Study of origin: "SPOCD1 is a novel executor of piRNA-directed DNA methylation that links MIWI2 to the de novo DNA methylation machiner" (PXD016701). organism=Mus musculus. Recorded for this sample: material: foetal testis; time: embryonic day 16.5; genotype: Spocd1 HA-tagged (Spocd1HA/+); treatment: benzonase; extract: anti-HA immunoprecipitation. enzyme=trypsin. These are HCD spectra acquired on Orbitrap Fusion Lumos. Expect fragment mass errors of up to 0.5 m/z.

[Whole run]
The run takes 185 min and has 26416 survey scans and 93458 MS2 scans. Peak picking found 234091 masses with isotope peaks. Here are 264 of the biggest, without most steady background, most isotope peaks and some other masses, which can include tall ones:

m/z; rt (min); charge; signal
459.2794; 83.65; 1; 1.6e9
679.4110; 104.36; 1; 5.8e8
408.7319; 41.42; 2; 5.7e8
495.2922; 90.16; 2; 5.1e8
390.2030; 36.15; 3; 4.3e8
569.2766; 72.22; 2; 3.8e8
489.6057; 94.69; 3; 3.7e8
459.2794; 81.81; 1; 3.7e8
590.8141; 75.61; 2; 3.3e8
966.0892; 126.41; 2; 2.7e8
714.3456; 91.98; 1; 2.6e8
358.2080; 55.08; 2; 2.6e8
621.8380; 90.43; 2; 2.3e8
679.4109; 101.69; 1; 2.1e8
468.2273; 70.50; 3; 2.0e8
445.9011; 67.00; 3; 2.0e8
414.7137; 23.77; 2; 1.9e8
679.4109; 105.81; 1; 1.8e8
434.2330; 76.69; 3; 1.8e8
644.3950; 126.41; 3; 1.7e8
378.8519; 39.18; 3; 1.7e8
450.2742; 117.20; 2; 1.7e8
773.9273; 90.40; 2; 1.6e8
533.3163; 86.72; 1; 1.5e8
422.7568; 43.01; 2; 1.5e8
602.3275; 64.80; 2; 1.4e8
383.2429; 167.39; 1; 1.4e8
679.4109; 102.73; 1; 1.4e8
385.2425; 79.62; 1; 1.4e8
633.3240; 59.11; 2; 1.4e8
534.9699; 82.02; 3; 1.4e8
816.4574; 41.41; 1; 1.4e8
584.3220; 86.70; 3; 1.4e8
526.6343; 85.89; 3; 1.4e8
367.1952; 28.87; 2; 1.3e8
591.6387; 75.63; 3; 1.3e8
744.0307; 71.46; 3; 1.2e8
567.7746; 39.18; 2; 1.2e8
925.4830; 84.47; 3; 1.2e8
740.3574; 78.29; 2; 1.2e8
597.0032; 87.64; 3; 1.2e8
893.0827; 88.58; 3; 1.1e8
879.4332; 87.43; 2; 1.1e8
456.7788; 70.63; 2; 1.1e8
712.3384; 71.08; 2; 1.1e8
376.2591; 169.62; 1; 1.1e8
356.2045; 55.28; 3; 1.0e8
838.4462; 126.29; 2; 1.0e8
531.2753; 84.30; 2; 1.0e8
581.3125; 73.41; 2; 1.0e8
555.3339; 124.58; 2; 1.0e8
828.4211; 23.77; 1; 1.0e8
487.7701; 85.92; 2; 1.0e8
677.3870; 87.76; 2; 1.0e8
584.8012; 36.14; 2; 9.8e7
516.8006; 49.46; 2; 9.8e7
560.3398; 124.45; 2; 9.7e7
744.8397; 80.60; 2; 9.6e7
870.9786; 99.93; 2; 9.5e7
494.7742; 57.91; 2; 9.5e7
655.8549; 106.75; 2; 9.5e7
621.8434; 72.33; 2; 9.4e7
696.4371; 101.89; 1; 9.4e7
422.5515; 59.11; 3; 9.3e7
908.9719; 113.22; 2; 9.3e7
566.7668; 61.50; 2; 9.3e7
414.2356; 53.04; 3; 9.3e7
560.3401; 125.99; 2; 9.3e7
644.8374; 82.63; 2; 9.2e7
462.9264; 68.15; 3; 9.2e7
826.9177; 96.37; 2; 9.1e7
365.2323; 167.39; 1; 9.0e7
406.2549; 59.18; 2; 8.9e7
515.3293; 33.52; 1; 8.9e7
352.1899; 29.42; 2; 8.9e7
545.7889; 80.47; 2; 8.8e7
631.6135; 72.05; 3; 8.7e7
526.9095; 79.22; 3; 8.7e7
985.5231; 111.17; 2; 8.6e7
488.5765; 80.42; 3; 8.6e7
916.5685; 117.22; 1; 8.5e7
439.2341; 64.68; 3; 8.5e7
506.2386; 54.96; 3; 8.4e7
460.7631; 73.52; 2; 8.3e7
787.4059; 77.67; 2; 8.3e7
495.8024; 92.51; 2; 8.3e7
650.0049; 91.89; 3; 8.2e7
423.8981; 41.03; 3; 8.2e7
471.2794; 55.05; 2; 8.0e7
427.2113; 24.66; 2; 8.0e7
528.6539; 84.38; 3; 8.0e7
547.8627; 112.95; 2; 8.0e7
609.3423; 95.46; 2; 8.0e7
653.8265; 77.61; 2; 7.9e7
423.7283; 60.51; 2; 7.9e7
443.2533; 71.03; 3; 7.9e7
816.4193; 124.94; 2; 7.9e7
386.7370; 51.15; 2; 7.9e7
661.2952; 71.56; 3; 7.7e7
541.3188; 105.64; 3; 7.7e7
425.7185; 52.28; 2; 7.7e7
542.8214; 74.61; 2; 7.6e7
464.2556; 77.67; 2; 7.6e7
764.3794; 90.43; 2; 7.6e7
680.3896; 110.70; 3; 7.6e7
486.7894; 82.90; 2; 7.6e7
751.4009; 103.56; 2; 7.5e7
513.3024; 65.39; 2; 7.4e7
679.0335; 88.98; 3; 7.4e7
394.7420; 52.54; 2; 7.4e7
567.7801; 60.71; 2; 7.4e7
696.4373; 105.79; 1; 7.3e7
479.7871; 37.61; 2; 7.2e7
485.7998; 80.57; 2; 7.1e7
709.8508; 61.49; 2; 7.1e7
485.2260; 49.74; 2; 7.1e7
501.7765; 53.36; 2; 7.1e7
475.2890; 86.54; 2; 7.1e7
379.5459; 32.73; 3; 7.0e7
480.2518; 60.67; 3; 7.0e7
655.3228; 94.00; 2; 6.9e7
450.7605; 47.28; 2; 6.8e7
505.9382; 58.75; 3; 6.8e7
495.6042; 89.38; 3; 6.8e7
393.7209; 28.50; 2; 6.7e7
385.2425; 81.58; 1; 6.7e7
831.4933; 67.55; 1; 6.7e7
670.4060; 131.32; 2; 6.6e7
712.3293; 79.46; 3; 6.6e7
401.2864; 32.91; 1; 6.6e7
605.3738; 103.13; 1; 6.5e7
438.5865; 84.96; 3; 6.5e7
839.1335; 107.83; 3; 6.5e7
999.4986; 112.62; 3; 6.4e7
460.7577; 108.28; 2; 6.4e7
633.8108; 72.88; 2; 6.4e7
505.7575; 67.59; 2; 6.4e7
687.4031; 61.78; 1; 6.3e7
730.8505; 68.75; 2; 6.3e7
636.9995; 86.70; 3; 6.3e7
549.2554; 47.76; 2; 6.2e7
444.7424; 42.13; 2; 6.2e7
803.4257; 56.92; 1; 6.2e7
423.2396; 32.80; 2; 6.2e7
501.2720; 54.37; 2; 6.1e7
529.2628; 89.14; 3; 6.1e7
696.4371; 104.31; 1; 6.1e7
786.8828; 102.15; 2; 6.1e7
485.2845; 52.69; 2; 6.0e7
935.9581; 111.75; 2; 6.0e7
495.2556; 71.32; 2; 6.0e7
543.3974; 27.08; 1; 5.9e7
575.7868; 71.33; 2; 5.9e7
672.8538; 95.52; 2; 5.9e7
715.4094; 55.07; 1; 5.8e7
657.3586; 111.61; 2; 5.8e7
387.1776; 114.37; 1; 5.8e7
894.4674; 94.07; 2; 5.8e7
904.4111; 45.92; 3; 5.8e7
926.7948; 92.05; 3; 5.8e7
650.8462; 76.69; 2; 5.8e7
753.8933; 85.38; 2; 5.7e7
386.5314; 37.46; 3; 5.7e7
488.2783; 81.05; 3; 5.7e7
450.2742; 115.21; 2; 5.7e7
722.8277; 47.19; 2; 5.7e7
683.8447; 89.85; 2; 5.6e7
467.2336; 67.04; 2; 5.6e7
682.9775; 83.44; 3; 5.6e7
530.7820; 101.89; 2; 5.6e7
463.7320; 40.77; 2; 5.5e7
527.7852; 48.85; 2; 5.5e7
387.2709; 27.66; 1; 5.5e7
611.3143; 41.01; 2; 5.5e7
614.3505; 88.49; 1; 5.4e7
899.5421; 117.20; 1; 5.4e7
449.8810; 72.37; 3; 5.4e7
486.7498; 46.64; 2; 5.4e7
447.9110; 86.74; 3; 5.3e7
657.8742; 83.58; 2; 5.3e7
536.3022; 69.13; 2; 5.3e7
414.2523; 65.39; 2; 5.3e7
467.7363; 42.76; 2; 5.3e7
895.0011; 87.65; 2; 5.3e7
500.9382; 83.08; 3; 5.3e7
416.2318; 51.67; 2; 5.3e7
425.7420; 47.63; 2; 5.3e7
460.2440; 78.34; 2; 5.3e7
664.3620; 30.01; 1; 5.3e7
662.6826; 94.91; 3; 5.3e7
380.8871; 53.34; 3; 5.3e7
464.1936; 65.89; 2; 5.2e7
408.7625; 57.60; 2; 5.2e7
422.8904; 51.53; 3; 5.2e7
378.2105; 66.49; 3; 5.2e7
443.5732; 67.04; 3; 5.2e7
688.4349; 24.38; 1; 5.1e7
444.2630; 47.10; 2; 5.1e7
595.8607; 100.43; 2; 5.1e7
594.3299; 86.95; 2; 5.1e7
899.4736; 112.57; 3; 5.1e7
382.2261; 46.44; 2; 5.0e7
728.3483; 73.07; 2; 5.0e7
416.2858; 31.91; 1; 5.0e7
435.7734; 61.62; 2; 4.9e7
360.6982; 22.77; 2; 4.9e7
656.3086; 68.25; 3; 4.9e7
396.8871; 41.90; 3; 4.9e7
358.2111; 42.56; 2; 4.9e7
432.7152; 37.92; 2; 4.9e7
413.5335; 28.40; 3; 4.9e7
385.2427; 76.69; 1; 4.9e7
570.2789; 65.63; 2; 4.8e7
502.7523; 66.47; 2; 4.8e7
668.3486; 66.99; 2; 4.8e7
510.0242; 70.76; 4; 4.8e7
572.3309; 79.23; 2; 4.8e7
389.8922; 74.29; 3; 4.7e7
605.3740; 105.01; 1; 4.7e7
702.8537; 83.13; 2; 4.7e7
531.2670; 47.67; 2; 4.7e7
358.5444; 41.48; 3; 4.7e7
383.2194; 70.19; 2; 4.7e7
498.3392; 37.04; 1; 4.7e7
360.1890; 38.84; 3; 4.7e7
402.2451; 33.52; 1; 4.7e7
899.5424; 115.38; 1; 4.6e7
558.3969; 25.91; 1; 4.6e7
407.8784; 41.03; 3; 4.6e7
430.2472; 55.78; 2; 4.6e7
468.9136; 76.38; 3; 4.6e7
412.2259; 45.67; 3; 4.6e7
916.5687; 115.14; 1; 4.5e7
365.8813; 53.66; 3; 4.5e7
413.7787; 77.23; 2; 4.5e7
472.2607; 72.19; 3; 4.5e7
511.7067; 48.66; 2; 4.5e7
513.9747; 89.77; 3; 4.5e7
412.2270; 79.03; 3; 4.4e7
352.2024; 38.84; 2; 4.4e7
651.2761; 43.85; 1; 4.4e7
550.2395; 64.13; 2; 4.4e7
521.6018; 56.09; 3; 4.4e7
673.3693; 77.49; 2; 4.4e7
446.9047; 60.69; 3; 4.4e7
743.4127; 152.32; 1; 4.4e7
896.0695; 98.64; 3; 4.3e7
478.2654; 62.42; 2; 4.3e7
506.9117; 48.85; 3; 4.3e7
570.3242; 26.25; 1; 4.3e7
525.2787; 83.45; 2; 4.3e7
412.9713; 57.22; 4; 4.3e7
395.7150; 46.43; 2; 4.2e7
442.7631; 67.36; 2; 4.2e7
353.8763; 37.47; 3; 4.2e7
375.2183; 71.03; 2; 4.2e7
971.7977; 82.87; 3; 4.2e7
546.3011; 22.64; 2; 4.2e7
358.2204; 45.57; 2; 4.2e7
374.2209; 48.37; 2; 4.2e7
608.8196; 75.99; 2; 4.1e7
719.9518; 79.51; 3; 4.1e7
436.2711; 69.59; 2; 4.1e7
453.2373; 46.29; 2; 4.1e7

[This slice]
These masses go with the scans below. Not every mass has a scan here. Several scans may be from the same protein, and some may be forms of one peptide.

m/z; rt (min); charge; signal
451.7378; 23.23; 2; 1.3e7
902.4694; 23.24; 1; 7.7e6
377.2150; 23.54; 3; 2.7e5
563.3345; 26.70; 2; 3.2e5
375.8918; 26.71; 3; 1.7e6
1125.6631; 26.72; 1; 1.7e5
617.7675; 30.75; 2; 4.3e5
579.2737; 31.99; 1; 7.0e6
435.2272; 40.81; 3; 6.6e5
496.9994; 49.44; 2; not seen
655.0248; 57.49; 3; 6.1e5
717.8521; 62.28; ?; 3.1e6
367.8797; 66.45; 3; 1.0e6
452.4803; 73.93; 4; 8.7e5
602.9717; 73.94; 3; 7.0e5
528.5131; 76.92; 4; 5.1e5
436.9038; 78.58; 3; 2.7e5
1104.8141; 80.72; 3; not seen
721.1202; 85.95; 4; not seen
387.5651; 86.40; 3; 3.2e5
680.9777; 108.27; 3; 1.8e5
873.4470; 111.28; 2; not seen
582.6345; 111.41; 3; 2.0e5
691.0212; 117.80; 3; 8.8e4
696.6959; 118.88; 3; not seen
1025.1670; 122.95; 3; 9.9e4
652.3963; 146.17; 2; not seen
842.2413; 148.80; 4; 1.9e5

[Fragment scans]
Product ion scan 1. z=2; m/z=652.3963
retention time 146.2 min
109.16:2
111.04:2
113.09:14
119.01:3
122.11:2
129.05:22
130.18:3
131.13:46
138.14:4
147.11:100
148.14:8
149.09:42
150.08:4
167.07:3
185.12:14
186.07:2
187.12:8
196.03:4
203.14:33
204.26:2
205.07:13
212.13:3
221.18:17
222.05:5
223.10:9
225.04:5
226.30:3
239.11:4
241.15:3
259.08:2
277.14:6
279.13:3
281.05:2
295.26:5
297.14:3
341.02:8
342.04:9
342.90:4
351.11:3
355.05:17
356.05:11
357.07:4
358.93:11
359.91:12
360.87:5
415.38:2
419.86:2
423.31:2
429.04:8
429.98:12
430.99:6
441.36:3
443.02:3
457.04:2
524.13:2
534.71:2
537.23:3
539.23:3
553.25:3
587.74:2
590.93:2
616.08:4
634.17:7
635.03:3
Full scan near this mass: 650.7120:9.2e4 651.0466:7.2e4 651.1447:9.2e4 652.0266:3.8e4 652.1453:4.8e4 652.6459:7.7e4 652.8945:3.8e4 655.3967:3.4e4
Match: unknown

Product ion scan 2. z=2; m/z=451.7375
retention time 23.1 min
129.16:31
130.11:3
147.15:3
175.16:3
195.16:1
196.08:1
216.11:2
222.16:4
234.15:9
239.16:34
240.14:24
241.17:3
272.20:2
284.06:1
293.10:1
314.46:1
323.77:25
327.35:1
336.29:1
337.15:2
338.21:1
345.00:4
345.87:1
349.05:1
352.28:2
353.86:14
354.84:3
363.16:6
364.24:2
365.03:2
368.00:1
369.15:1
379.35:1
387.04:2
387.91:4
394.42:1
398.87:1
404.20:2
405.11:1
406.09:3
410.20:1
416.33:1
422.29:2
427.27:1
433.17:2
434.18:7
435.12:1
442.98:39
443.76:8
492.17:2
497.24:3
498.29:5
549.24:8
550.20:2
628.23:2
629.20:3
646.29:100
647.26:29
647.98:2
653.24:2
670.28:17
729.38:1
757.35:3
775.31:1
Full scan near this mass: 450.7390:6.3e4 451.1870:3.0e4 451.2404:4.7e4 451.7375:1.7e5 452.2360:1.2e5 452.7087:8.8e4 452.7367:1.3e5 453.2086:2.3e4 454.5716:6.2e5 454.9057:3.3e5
Match: QKPGETSR
Reliability: very high, 99%
Next best: none found
Peak assignments: y1 at 175.16; b2-H2O at 239.16; y6++ at 323.77; y3 at 363.16; y3 M+1 at 364.24; y7++ at 387.91; precursor-H2O++ at 442.98; y5 at 549.24; y5 M+1 at 550.20; y6-H2O at 628.23; y6-NH3 at 629.20; y6 at 646.29; y6 M+1 at 647.26; y7-NH3 at 757.35

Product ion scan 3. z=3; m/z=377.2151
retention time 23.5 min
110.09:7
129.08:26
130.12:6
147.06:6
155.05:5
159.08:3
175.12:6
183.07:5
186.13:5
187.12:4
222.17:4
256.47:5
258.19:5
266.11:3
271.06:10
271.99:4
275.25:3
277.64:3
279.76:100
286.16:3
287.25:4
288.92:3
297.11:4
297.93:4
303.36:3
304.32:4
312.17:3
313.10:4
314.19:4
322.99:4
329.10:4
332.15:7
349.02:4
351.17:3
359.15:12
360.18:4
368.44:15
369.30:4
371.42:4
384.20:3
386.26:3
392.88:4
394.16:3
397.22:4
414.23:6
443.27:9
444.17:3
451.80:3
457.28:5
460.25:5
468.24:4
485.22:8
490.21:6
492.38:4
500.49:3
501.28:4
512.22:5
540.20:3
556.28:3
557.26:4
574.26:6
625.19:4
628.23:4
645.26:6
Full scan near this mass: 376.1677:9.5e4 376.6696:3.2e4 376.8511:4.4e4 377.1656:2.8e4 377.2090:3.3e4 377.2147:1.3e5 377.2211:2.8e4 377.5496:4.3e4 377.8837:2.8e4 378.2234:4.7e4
Match: KVDAAANQGKK
Reliability: very high, 99%
Next best: none found
Peak assignments: y1-H2O at 129.08; y1 at 147.06; y2 at 275.25; y3 at 332.15; y7++ at 359.15; b4 at 414.23; y4 at 460.25; b5 at 485.22; b6 at 556.28; y5 at 574.26; y6 at 645.26

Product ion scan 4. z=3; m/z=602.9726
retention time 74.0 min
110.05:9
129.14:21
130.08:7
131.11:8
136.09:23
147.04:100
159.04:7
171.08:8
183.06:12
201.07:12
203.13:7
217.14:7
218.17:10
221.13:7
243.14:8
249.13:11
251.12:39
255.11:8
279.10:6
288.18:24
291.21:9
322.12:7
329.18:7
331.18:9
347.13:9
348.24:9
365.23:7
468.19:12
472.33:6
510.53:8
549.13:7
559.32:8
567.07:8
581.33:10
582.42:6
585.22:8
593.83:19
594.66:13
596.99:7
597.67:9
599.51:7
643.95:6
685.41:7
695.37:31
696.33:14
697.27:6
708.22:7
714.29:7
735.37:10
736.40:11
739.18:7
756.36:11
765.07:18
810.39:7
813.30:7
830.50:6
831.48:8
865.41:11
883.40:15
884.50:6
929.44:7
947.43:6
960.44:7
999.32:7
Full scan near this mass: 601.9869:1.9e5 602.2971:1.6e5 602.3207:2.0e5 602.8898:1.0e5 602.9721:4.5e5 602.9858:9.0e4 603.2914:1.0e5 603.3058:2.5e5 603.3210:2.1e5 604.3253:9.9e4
Match: DYNKYEEGINIHLAK
Reliability: very high, 99%
Next best: none found
Peak assignments: imm. H at 110.05; y1-H2O at 129.14; imm. Y at 136.09; y1 at 147.04; y2-NH3 at 201.07; y2 at 218.17; a2 at 251.12; b2 at 279.10; y5++ at 291.21; y3 at 331.18; y6++ at 348.24; y4 at 468.19; y5 at 581.33; y11++ at 643.95; y6 at 695.37; y6 M+1 at 696.33; y13-NH3++ or y13-H2O++ at 756.36; y13++ at 765.07; b6 at 813.30; y8 at 865.41; b8 at 999.32

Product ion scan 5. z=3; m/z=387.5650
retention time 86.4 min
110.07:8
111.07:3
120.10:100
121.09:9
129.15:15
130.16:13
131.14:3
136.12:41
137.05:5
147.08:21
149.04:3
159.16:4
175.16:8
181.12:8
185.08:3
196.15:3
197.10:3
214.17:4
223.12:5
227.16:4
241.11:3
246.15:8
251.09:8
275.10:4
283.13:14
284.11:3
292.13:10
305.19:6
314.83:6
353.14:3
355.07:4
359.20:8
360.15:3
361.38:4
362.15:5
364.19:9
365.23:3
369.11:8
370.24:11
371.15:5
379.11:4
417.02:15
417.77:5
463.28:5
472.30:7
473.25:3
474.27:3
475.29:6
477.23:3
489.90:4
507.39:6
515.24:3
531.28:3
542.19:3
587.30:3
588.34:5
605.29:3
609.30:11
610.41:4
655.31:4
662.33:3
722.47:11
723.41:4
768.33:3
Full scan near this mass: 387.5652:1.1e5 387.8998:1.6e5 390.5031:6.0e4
Match: FYQIHLLVK
Reliability: very high, 99%
Next best: none found
Peak assignments: imm. H at 110.07; imm. F at 120.10; y1-H2O at 129.15; imm. Y at 136.12; y1 at 147.08; y2 at 246.15; a2 at 283.13; y5++ at 305.19; y3 at 359.20; y4 at 472.30; y4 M+1 at 473.25; y8++ at 507.39; y5 at 609.30; y5 M+1 at 610.41; y6 at 722.47; y6 M+1 at 723.41

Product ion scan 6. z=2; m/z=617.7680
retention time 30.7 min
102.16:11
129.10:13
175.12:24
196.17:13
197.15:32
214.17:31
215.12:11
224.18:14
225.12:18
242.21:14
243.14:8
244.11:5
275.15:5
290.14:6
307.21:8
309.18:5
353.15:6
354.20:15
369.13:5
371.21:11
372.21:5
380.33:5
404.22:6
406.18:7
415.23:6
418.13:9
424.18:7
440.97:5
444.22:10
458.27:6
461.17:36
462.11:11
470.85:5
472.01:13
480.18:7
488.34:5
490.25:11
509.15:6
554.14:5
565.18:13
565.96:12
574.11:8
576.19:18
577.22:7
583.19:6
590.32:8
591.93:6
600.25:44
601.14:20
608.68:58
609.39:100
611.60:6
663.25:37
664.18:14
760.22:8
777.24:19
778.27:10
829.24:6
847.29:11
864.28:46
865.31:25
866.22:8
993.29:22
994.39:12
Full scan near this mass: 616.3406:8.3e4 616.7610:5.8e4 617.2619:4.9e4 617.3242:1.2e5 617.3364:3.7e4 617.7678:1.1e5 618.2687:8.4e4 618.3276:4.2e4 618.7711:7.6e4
Match: QLESNSDGNDR
Reliability: very high, 99%
Next best: none found
Peak assignments: y1 at 175.12; a2 at 214.17; b2-H2O at 224.18; b2-NH3 at 225.12; b2 at 242.21; y2 at 290.14; b3-H2O at 353.15; b3-NH3 at 354.20; b3 at 371.21; y3 at 404.22; y4-NH3 at 444.22; b4 at 458.27; y4 at 461.17; y4 M+1 at 462.11; b5-H2O at 554.14; y5 at 576.19; y5 M+1 at 577.22; precursor-H2O++ at 608.68; y6 at 663.25; y6 M+1 at 664.18; y7-NH3 at 760.22; y7 at 777.24; y7 M+1 at 778.27; y8-NH3 at 847.29; y8 at 864.28; y8 M+1 at 865.31; y9 at 993.29; y9 M+1 at 994.39

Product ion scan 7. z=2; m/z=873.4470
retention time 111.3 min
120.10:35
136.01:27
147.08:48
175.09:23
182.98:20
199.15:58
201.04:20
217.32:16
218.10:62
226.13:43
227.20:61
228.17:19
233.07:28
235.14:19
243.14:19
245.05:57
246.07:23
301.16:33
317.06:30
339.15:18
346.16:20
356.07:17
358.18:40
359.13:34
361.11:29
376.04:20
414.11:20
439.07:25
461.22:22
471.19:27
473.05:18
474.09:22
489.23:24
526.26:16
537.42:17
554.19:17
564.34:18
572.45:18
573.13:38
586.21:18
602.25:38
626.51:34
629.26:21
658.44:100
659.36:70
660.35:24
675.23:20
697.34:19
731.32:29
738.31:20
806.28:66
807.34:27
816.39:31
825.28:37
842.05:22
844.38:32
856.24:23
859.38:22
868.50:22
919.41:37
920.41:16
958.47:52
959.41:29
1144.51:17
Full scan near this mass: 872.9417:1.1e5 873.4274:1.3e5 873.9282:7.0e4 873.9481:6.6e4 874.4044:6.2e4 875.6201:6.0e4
Match: ILEDMPQIFGEQVAR
Reliability: very high, 99%
Next best: none found
Peak assignments: imm. F at 120.10; y1 at 175.09; a2 at 199.15; b2 at 227.20; y2 at 246.07; b3 at 356.07; b4 at 471.19; y5 or b5 at 602.25; y7 at 806.28; y7 M+1 at 807.34; y8 at 919.41; y8 M+1 at 920.41; b10 or y10 at 1144.51

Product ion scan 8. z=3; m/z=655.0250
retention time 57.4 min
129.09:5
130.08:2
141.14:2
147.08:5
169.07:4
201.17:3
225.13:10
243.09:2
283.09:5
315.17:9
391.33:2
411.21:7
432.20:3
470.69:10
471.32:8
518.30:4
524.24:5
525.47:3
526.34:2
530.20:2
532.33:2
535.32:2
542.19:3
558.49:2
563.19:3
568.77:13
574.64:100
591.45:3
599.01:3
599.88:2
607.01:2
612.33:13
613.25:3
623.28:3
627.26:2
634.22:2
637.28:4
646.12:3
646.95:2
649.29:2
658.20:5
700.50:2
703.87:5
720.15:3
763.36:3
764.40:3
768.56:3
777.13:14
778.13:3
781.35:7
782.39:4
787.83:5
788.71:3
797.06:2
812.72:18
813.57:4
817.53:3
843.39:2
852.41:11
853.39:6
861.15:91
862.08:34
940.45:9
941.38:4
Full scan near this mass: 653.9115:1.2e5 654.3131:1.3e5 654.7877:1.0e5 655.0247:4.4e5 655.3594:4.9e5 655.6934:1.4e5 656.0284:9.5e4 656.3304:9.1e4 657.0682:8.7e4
Match: [Acetyl]-SLPANQIKEPGKQSQPAK
Reliability: very high, 99%
Next best: none found
Peak assignments: y1-H2O at 129.09; y1 at 147.08; b2-H2O at 225.13; b2 at 243.09; y3 at 315.17; b4 at 411.21; y9++ at 470.69; y5 at 530.20; y10++ at 535.32; y16+++ at 574.64; y17+++ at 612.33; y14++ at 777.13; y15++ at 812.72; y8 at 843.39; y16-NH3++ or y16-H2O++ at 852.41; y16++ at 861.15; y9 at 940.45; y9 M+1 at 941.38

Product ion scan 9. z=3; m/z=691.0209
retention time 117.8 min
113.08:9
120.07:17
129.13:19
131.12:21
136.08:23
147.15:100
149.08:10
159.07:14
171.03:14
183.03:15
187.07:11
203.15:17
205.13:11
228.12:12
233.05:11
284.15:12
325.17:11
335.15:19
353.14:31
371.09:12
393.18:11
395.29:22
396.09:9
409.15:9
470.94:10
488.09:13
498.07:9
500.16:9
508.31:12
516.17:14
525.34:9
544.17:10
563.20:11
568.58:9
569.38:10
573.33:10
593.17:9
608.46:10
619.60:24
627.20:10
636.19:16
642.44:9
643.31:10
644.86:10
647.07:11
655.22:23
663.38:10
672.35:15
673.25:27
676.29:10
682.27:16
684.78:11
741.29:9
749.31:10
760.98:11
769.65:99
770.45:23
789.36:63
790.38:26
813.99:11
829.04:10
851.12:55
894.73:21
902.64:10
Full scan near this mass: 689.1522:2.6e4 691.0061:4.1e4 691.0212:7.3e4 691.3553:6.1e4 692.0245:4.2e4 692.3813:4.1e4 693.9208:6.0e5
Match: [Gln->pyro-Glu]-QATSYGIEHAQLPLADFVK
Reliability: very high, 99%
Next best: none found
Peak assignments: imm. F at 120.07; imm. Y at 136.08; y1 at 147.15; b2 at 183.03; y2-H2O at 228.12; b3 at 284.15; b4-H2O at 353.14; b4 at 371.09; y3 at 393.18; y4 at 508.31; b5-H2O or y9++ at 516.17; y14++ at 769.65; y7 at 789.36; y7 M+1 at 790.38; y15++ at 851.12; y16++ at 894.73; y8 at 902.64

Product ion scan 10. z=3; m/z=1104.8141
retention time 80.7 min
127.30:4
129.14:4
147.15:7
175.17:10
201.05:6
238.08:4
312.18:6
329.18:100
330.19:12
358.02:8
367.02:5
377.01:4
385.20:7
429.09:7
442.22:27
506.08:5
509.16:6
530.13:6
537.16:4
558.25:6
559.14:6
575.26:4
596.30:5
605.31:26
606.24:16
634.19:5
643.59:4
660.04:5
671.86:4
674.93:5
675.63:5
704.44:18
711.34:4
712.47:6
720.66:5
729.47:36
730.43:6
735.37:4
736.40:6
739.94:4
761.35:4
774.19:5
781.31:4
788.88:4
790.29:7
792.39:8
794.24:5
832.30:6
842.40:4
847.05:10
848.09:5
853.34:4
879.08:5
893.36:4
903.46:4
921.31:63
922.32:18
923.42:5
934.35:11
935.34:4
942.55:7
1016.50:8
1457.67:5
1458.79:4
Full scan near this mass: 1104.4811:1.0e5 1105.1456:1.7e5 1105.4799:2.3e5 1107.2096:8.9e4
Match: SRTC[Carbamidomethyl]ETGEPMEAETC[Carbamidomethyl]DPGTEGPSQVYLPGR with an M+1 precursor
Reliability: very high, 99%
Next best: none found
Peak assignments: y1 at 175.17; y3-NH3 at 312.18; y3 at 329.18; y4 at 442.22; b10++ at 575.26; y5 at 605.31; b5 at 634.19; y6 at 704.44; y14++ at 729.47; b6 at 735.37; b13++ at 739.94; b14++ at 790.29; b7 at 792.39; y7 at 832.30; a8 at 893.36; b8 at 921.31; b8 M+1 at 922.32; y9 at 1016.50; y14 at 1457.67; y14 M+1 at 1458.79

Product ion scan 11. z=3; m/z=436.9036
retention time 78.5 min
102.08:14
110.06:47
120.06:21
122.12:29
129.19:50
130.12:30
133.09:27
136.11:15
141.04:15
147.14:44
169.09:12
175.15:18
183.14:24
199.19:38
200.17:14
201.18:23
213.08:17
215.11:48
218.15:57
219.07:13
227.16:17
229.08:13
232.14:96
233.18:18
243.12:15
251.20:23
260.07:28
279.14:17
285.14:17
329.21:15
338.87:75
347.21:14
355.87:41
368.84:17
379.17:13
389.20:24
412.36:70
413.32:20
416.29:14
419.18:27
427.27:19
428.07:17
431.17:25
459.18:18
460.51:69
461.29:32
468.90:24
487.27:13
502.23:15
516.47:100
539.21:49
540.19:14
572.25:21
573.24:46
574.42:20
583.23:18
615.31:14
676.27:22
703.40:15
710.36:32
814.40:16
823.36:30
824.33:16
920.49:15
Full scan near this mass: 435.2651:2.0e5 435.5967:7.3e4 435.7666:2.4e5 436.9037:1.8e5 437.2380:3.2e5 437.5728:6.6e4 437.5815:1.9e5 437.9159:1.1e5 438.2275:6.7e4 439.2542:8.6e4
Match: C[Carbamidomethyl]VEPLHILEAK
Reliability: very high, 99%
Next best: none found
Peak assignments: imm. H at 110.06; y1-H2O at 129.19; a1 at 133.09; y1 at 147.14; y2 at 218.15; a2 at 232.14; b2 at 260.07; y3-H2O at 329.21; y3 at 347.21; y6++ at 355.87; b6++ at 368.84; b3 at 389.20; y7++ at 412.36; precursor-H2O+++ at 431.17; y4 or y8++ at 460.51; y5 at 573.24; y5 M+1 at 574.42; y6 at 710.36; y7 at 823.36; y7 M+1 at 824.33; y8 at 920.49

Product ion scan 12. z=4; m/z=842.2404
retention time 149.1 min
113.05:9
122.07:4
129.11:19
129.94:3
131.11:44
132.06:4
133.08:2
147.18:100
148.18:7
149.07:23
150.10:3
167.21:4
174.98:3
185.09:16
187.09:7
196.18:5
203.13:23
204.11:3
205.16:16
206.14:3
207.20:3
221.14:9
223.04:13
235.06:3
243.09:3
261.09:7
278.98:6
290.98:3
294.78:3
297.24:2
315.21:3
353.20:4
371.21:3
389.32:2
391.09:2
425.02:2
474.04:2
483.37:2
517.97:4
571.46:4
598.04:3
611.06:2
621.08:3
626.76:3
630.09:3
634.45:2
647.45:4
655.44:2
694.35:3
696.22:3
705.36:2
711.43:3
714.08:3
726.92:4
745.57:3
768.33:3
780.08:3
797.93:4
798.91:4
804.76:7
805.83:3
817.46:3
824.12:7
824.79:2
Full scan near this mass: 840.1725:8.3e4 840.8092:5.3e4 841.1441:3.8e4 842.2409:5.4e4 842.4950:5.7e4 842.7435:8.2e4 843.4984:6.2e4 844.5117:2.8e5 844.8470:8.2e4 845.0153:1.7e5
Match: no peptide assigned

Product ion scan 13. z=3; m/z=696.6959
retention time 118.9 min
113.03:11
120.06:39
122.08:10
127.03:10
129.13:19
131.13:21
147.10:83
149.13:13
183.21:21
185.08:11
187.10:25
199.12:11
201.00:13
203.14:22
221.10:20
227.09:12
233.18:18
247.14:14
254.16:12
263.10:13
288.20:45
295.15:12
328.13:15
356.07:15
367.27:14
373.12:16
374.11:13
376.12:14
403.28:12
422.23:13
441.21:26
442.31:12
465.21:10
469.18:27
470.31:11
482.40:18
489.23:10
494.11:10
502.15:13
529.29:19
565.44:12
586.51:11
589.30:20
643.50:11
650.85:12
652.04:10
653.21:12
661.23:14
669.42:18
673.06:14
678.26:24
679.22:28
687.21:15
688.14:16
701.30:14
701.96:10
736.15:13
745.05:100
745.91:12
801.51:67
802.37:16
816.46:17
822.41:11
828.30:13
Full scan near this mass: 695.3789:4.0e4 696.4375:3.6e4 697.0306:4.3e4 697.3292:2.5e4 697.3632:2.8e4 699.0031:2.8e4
Match: EPFLLSGGDDGALKVWDLR
Reliability: very high, 99%
Next best: none found
Peak assignments: imm. F at 120.06; a2 at 199.12; b2 at 227.09; y2 at 288.20; y3 at 403.28; y9++ at 529.29; y4 at 589.30; y12++ at 673.06; y13++ or b14++ at 701.30; y14++ at 745.05; y15++ or b8 at 801.51; y6 at 816.46

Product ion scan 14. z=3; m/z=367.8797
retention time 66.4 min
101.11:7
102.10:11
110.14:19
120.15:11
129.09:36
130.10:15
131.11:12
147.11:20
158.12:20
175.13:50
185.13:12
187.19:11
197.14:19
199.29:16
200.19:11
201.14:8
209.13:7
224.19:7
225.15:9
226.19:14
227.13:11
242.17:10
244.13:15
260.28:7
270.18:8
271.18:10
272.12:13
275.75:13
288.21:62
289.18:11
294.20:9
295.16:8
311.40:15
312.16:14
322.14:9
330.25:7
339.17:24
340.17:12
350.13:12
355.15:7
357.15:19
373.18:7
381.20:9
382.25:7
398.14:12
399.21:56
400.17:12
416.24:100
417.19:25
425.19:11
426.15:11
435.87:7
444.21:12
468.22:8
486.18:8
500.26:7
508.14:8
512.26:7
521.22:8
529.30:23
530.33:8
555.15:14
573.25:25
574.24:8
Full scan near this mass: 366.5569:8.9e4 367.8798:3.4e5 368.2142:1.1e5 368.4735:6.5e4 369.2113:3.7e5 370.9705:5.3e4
Match: not identified

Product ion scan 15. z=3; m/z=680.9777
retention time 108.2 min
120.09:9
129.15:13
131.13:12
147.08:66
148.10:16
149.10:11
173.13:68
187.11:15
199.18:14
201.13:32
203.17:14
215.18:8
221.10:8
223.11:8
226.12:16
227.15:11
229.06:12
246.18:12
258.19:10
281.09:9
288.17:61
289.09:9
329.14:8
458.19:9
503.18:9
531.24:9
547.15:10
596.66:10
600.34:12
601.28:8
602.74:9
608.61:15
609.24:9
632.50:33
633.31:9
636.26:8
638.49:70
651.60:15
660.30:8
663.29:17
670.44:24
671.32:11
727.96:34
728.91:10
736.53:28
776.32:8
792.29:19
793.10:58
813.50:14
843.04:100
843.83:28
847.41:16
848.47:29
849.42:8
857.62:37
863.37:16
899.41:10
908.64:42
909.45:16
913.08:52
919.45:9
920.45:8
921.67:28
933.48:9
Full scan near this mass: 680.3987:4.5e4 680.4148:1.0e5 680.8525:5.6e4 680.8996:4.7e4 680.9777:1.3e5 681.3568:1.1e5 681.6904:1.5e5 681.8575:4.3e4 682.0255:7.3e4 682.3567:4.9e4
Match: AGPMTEDFVC[Carbamidomethyl]C[Carbamidomethyl]LEKDIR
Reliability: very high, 99%
Next best: none found
Peak assignments: imm. F at 120.09; b2 at 129.15; b3 at 226.12; y2 at 288.17; b5 at 458.19; y4 at 531.24; y9++ at 596.66; y15+++ at 638.49; y5 at 660.30; y10++ at 670.44; y11++ at 727.96; y12++ at 792.29; y13++ at 843.04; y14++ at 908.64; y7 at 933.48

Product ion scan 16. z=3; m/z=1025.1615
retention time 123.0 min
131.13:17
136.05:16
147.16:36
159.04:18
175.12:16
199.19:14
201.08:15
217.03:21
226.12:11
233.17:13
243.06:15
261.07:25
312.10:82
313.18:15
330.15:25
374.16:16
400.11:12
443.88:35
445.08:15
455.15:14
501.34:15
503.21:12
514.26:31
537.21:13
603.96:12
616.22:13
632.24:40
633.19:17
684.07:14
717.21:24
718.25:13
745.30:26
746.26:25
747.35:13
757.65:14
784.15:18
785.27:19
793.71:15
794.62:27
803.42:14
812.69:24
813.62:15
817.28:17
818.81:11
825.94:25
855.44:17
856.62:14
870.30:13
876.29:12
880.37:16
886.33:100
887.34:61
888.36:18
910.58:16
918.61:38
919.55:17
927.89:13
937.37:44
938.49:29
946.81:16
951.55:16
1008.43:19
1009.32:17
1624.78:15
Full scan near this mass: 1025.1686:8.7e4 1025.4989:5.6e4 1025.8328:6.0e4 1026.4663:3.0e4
Match: DTIYPYLEEIPDPQVN[Deamidated]WIPC[Carbamidomethyl]DNPKR
Reliability: low, 40%
Next best: DTIYPYLEEIPDPQVNWIPC[Carbamidomethyl]DNPKR with an M+1 precursor - very low, 25%; DTIYPYLEEIPDPQ[Deamidated]VNWIPC[Carbamidomethyl]DNPKR - very low, 15%; other - very low, 20%
Peak assignments, taking the likeliest candidate: imm. Y at 136.05; imm. W at 159.04; y1 at 175.12; b2 at 217.03; b3-H2O at 312.10; b3 at 330.15; y3 at 400.11; y7++ at 443.88; y4 at 514.26; y13++ at 812.69; y14++ at 870.30; y7 at 886.33; y15++ at 918.61; y13 at 1624.78

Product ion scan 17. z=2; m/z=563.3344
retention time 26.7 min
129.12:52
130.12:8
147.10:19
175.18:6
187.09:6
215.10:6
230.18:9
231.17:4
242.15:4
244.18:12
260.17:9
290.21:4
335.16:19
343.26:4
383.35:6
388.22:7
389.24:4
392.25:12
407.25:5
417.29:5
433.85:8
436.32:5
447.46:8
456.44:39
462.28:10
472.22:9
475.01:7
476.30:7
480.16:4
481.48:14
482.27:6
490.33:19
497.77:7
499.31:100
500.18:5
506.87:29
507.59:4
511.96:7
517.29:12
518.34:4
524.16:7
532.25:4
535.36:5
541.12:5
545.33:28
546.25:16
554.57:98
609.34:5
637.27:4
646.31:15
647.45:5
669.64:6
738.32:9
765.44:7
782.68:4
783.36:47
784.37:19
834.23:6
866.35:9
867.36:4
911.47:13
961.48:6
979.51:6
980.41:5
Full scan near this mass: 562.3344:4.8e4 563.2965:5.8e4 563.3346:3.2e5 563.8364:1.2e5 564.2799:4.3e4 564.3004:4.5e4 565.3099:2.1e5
Match: LTKHEEKLK
Reliability: very high, 99%
Next best: none found
Peak assignments: y1-H2O at 129.12; y1 at 147.10; a2 at 187.09; b2 at 215.10; y2-H2O at 242.15; y2 at 260.17; b3 at 343.26; y3 at 388.22; y6++ at 392.25; y7-H2O++ at 447.46; y7++ at 456.44; b4-H2O at 462.28; b4 at 480.16; b8++ at 490.33; y4-H2O at 499.31; y8++ at 506.87; y4 at 517.29; y4 M+1 at 518.34; precursor-H2O++ at 554.57; b5 at 609.34; y5 at 646.31; y5 M+1 at 647.45; b6 at 738.32; y6-H2O at 765.44; y6 at 783.36; y6 M+1 at 784.37; b7 at 866.35; b7 M+1 at 867.36; y7 at 911.47; b8-H2O at 961.48; b8 at 979.51; b8 M+1 at 980.41

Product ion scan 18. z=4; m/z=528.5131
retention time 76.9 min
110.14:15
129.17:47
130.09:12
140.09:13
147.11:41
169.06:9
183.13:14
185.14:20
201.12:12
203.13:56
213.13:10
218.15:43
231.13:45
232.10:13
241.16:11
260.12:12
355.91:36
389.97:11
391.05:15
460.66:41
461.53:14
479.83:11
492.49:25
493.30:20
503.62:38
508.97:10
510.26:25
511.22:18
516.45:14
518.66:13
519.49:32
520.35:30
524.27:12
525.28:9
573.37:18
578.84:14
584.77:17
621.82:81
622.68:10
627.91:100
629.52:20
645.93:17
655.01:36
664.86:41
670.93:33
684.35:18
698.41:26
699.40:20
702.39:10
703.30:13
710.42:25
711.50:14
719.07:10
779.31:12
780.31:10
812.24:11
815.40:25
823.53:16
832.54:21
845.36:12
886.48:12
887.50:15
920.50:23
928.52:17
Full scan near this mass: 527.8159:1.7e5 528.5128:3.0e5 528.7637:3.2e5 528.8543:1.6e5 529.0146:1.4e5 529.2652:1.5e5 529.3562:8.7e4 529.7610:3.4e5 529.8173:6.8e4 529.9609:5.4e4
Against scan 11, this peptide measures about 802.33 Da heavier. Shared peaks include that scan's y1, y2, y5, y6, y6++, y7 and y8.
Match: TEEEDAKC[Carbamidomethyl]VEPLHILEAK
Reliability: very high, 99%
Next best: none found
Peak assignments: imm. H at 110.14; y1-H2O at 129.17; y1 at 147.11; y2-NH3 at 201.12; a2 at 203.13; b2-H2O at 213.13; y2 at 218.15; b2 at 231.13; y6++ at 355.91; y13+++ at 503.62; precursor-H2O++++ at 524.27; y5 at 573.37; y16+++ at 627.91; y11++ at 655.01; y17+++ at 670.93; y6 at 710.42; y6 M+1 at 711.50; y12++ at 719.07; y14++ at 812.24; y7 at 823.53; y8 at 920.50

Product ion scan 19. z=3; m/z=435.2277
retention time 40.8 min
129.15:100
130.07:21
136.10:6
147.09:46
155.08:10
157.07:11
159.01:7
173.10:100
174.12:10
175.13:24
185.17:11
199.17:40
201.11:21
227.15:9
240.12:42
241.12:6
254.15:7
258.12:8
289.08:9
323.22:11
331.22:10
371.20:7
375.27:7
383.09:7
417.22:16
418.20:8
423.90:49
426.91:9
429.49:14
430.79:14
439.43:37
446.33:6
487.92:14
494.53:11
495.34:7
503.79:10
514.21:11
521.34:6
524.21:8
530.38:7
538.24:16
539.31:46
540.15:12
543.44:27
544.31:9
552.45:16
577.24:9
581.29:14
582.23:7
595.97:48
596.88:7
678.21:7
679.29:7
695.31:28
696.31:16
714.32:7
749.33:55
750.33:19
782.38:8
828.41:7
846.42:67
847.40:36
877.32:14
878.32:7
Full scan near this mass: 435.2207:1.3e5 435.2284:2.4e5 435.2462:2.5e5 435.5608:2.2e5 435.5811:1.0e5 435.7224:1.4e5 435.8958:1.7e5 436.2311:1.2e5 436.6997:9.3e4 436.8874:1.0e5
Match: LLAEKGDMNNAK
Reliability: very high, 99%
Next best: none found
Peak assignments: y1-H2O at 129.15; y1 at 147.09; a2 at 199.17; y2-NH3 at 201.11; b2 at 227.15; y5++ at 289.08; y7++ at 375.27; y8++ at 439.43; y4 at 446.33; y9++ at 503.79; y10-H2O++ at 530.38; b5-NH3 at 538.24; y10++ at 539.31; y5 at 577.24; y11++ at 595.97; y7 at 749.33; y7 M+1 at 750.33; y8 at 877.32; y8 M+1 at 878.32

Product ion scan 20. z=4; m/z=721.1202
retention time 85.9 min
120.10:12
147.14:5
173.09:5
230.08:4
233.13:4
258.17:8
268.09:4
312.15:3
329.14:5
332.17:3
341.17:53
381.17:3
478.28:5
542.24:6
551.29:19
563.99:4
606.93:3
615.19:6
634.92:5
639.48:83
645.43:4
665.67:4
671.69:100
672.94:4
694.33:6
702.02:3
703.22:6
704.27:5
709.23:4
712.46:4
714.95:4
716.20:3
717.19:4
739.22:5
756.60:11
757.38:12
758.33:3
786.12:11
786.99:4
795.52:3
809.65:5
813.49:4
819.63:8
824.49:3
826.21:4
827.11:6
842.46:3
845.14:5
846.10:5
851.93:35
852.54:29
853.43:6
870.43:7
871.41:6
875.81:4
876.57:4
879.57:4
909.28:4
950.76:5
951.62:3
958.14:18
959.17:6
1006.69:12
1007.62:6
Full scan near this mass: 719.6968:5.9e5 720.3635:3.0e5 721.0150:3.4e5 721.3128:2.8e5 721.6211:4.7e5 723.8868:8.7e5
Match: QEAPPSFLPPEASQLKTDRPQFQNR
Reliability: very high, 99%
Next best: none found
Peak assignments: imm. F at 120.10; a2 at 230.08; b2 at 258.17; b3-NH3 at 312.15; b3 at 329.14; y16+++ at 639.48; y17+++ at 671.69; b7 at 757.38; b7 M+1 at 758.33; y13++ at 809.65; y21+++ at 819.63; y14++ at 845.14; y22+++ or b16-H2O++ at 851.93; b8 at 870.43; y16++ at 958.14; y17++ at 1006.69

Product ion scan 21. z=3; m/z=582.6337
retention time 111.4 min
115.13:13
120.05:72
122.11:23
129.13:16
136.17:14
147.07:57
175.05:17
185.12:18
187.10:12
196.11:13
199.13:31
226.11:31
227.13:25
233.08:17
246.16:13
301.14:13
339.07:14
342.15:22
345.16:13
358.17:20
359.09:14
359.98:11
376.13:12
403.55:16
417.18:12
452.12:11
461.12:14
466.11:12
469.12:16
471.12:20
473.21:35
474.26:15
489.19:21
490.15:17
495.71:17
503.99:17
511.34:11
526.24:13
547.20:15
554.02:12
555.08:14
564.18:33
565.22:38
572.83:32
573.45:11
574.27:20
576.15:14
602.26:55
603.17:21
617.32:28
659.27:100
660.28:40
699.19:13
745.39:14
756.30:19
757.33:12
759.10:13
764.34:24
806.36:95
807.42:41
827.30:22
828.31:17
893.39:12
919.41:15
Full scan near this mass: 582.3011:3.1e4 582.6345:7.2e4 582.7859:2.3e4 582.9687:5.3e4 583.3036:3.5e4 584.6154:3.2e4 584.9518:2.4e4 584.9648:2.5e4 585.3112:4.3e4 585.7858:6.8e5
The same neutral mass as scan 7, at another charge and at about the same time. The peaks in common include scan 7's y1, y2, y7 and y8.
Match: ILEDMPQIFGEQVAR
Reliability: very high, 99%
Next best: none found
Peak assignments: imm. F at 120.05; y1 at 175.05; a2 at 199.13; y2 at 246.16; y3 at 345.16; y7++ at 403.55; y4 at 473.21; y4 M+1 at 474.26; b10++ or y10++ at 572.83; a5 at 574.27; y5 or b5 at 602.26; y6 at 659.27; y6 M+1 at 660.28; b6 at 699.19; y7 at 806.36; y7 M+1 at 807.42; b7 at 827.30; y8 at 919.41

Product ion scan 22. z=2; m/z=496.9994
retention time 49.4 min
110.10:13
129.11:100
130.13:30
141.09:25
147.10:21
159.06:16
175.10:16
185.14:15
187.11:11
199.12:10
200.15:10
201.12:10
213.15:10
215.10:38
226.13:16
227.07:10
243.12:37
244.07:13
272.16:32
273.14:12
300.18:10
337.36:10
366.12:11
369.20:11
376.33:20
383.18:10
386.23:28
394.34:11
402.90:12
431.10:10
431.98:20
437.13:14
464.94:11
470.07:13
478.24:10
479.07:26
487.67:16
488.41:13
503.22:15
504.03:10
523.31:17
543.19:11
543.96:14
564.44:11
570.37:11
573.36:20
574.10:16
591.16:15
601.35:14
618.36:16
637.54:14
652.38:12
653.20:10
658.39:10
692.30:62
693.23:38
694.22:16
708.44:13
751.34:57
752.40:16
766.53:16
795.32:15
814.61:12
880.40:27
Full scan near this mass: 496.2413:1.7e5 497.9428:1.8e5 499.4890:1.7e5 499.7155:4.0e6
Match: no reliable match

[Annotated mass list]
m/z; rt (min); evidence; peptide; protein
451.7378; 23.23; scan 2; QKPGETSR; Sub1
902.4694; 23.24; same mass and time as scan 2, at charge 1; QKPGETSR; Sub1
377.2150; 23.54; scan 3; KVDAAANQGKK; Rrbp1
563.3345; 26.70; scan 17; LTKHEEKLK; Rpl35
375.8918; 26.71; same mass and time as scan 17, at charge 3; LTKHEEKLK; Rpl35
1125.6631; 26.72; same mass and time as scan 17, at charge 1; LTKHEEKLK; Rpl35
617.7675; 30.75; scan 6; QLESNSDGNDR; Trmt10a
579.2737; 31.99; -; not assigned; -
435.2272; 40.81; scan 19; LLAEKGDMNNAK; Cstf3
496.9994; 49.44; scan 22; not assigned; -
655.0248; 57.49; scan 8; [Acetyl]-SLPANQIKEPGKQSQPAK; Kctd14
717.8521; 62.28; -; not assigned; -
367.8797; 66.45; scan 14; not assigned; -
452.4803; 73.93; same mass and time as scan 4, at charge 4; DYNKYEEGINIHLAK; Cstf3
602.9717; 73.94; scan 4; DYNKYEEGINIHLAK; Cstf3
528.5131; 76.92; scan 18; TEEEDAKC[Carbamidomethyl]VEPLHILEAK; Kctd14
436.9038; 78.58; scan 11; C[Carbamidomethyl]VEPLHILEAK; Kctd14
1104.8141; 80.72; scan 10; SRTC[Carbamidomethyl]ETGEPMEAETC[Carbamidomethyl]DPGTEGPSQVYLPGR with an M+1 precursor; Grwd1
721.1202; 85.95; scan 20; QEAPPSFLPPEASQLKTDRPQFQNR; Hnrnpul1
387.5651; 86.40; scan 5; FYQIHLLVK; Kctd14
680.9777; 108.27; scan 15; AGPMTEDFVC[Carbamidomethyl]C[Carbamidomethyl]LEKDIR; Kctd14
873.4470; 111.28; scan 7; ILEDMPQIFGEQVAR; Kctd14
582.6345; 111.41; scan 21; ILEDMPQIFGEQVAR; Kctd14
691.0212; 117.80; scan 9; [Gln->pyro-Glu]-QATSYGIEHAQLPLADFVK; Trmt10a
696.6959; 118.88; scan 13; EPFLLSGGDDGALKVWDLR; Grwd1
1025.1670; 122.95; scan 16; DTIYPYLEEIPDPQVN[Deamidated]WIPC[Carbamidomethyl]DNPKR (only a guess); Vnn1, if the peptide is right
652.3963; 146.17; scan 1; not assigned; -
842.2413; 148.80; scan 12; not assigned; -

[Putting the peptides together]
- Scans 4 and 19: 2 peptides of Cleavage stimulation factor subunit 3 (Cstf3, Q99LI7). These scans cover residues 189-203 and 307-318 of its 717 residues.
- Scans 5, 7, 8, 11, 15, 18 and 21: 6 peptides of Potassium channel tetramerisation domain containing 14 (Kctd14, A0A0U1RNG7). These scans cover residues 23-40, 150-173, 213-230 and 242-258 of its 287 residues.
- Scans 6 and 9: 2 peptides of tRNA methyltransferase 10 homolog A (Trmt10a, Q8C1Z8). These scans cover residues 78-88 and 220-238 of its 328 residues.
- Scans 10 and 13: 2 peptides of Glutamate-rich WD repeat-containing protein 1 (Grwd1, Q810D6). These scans cover residues 8-37 and 320-338 of its 446 residues.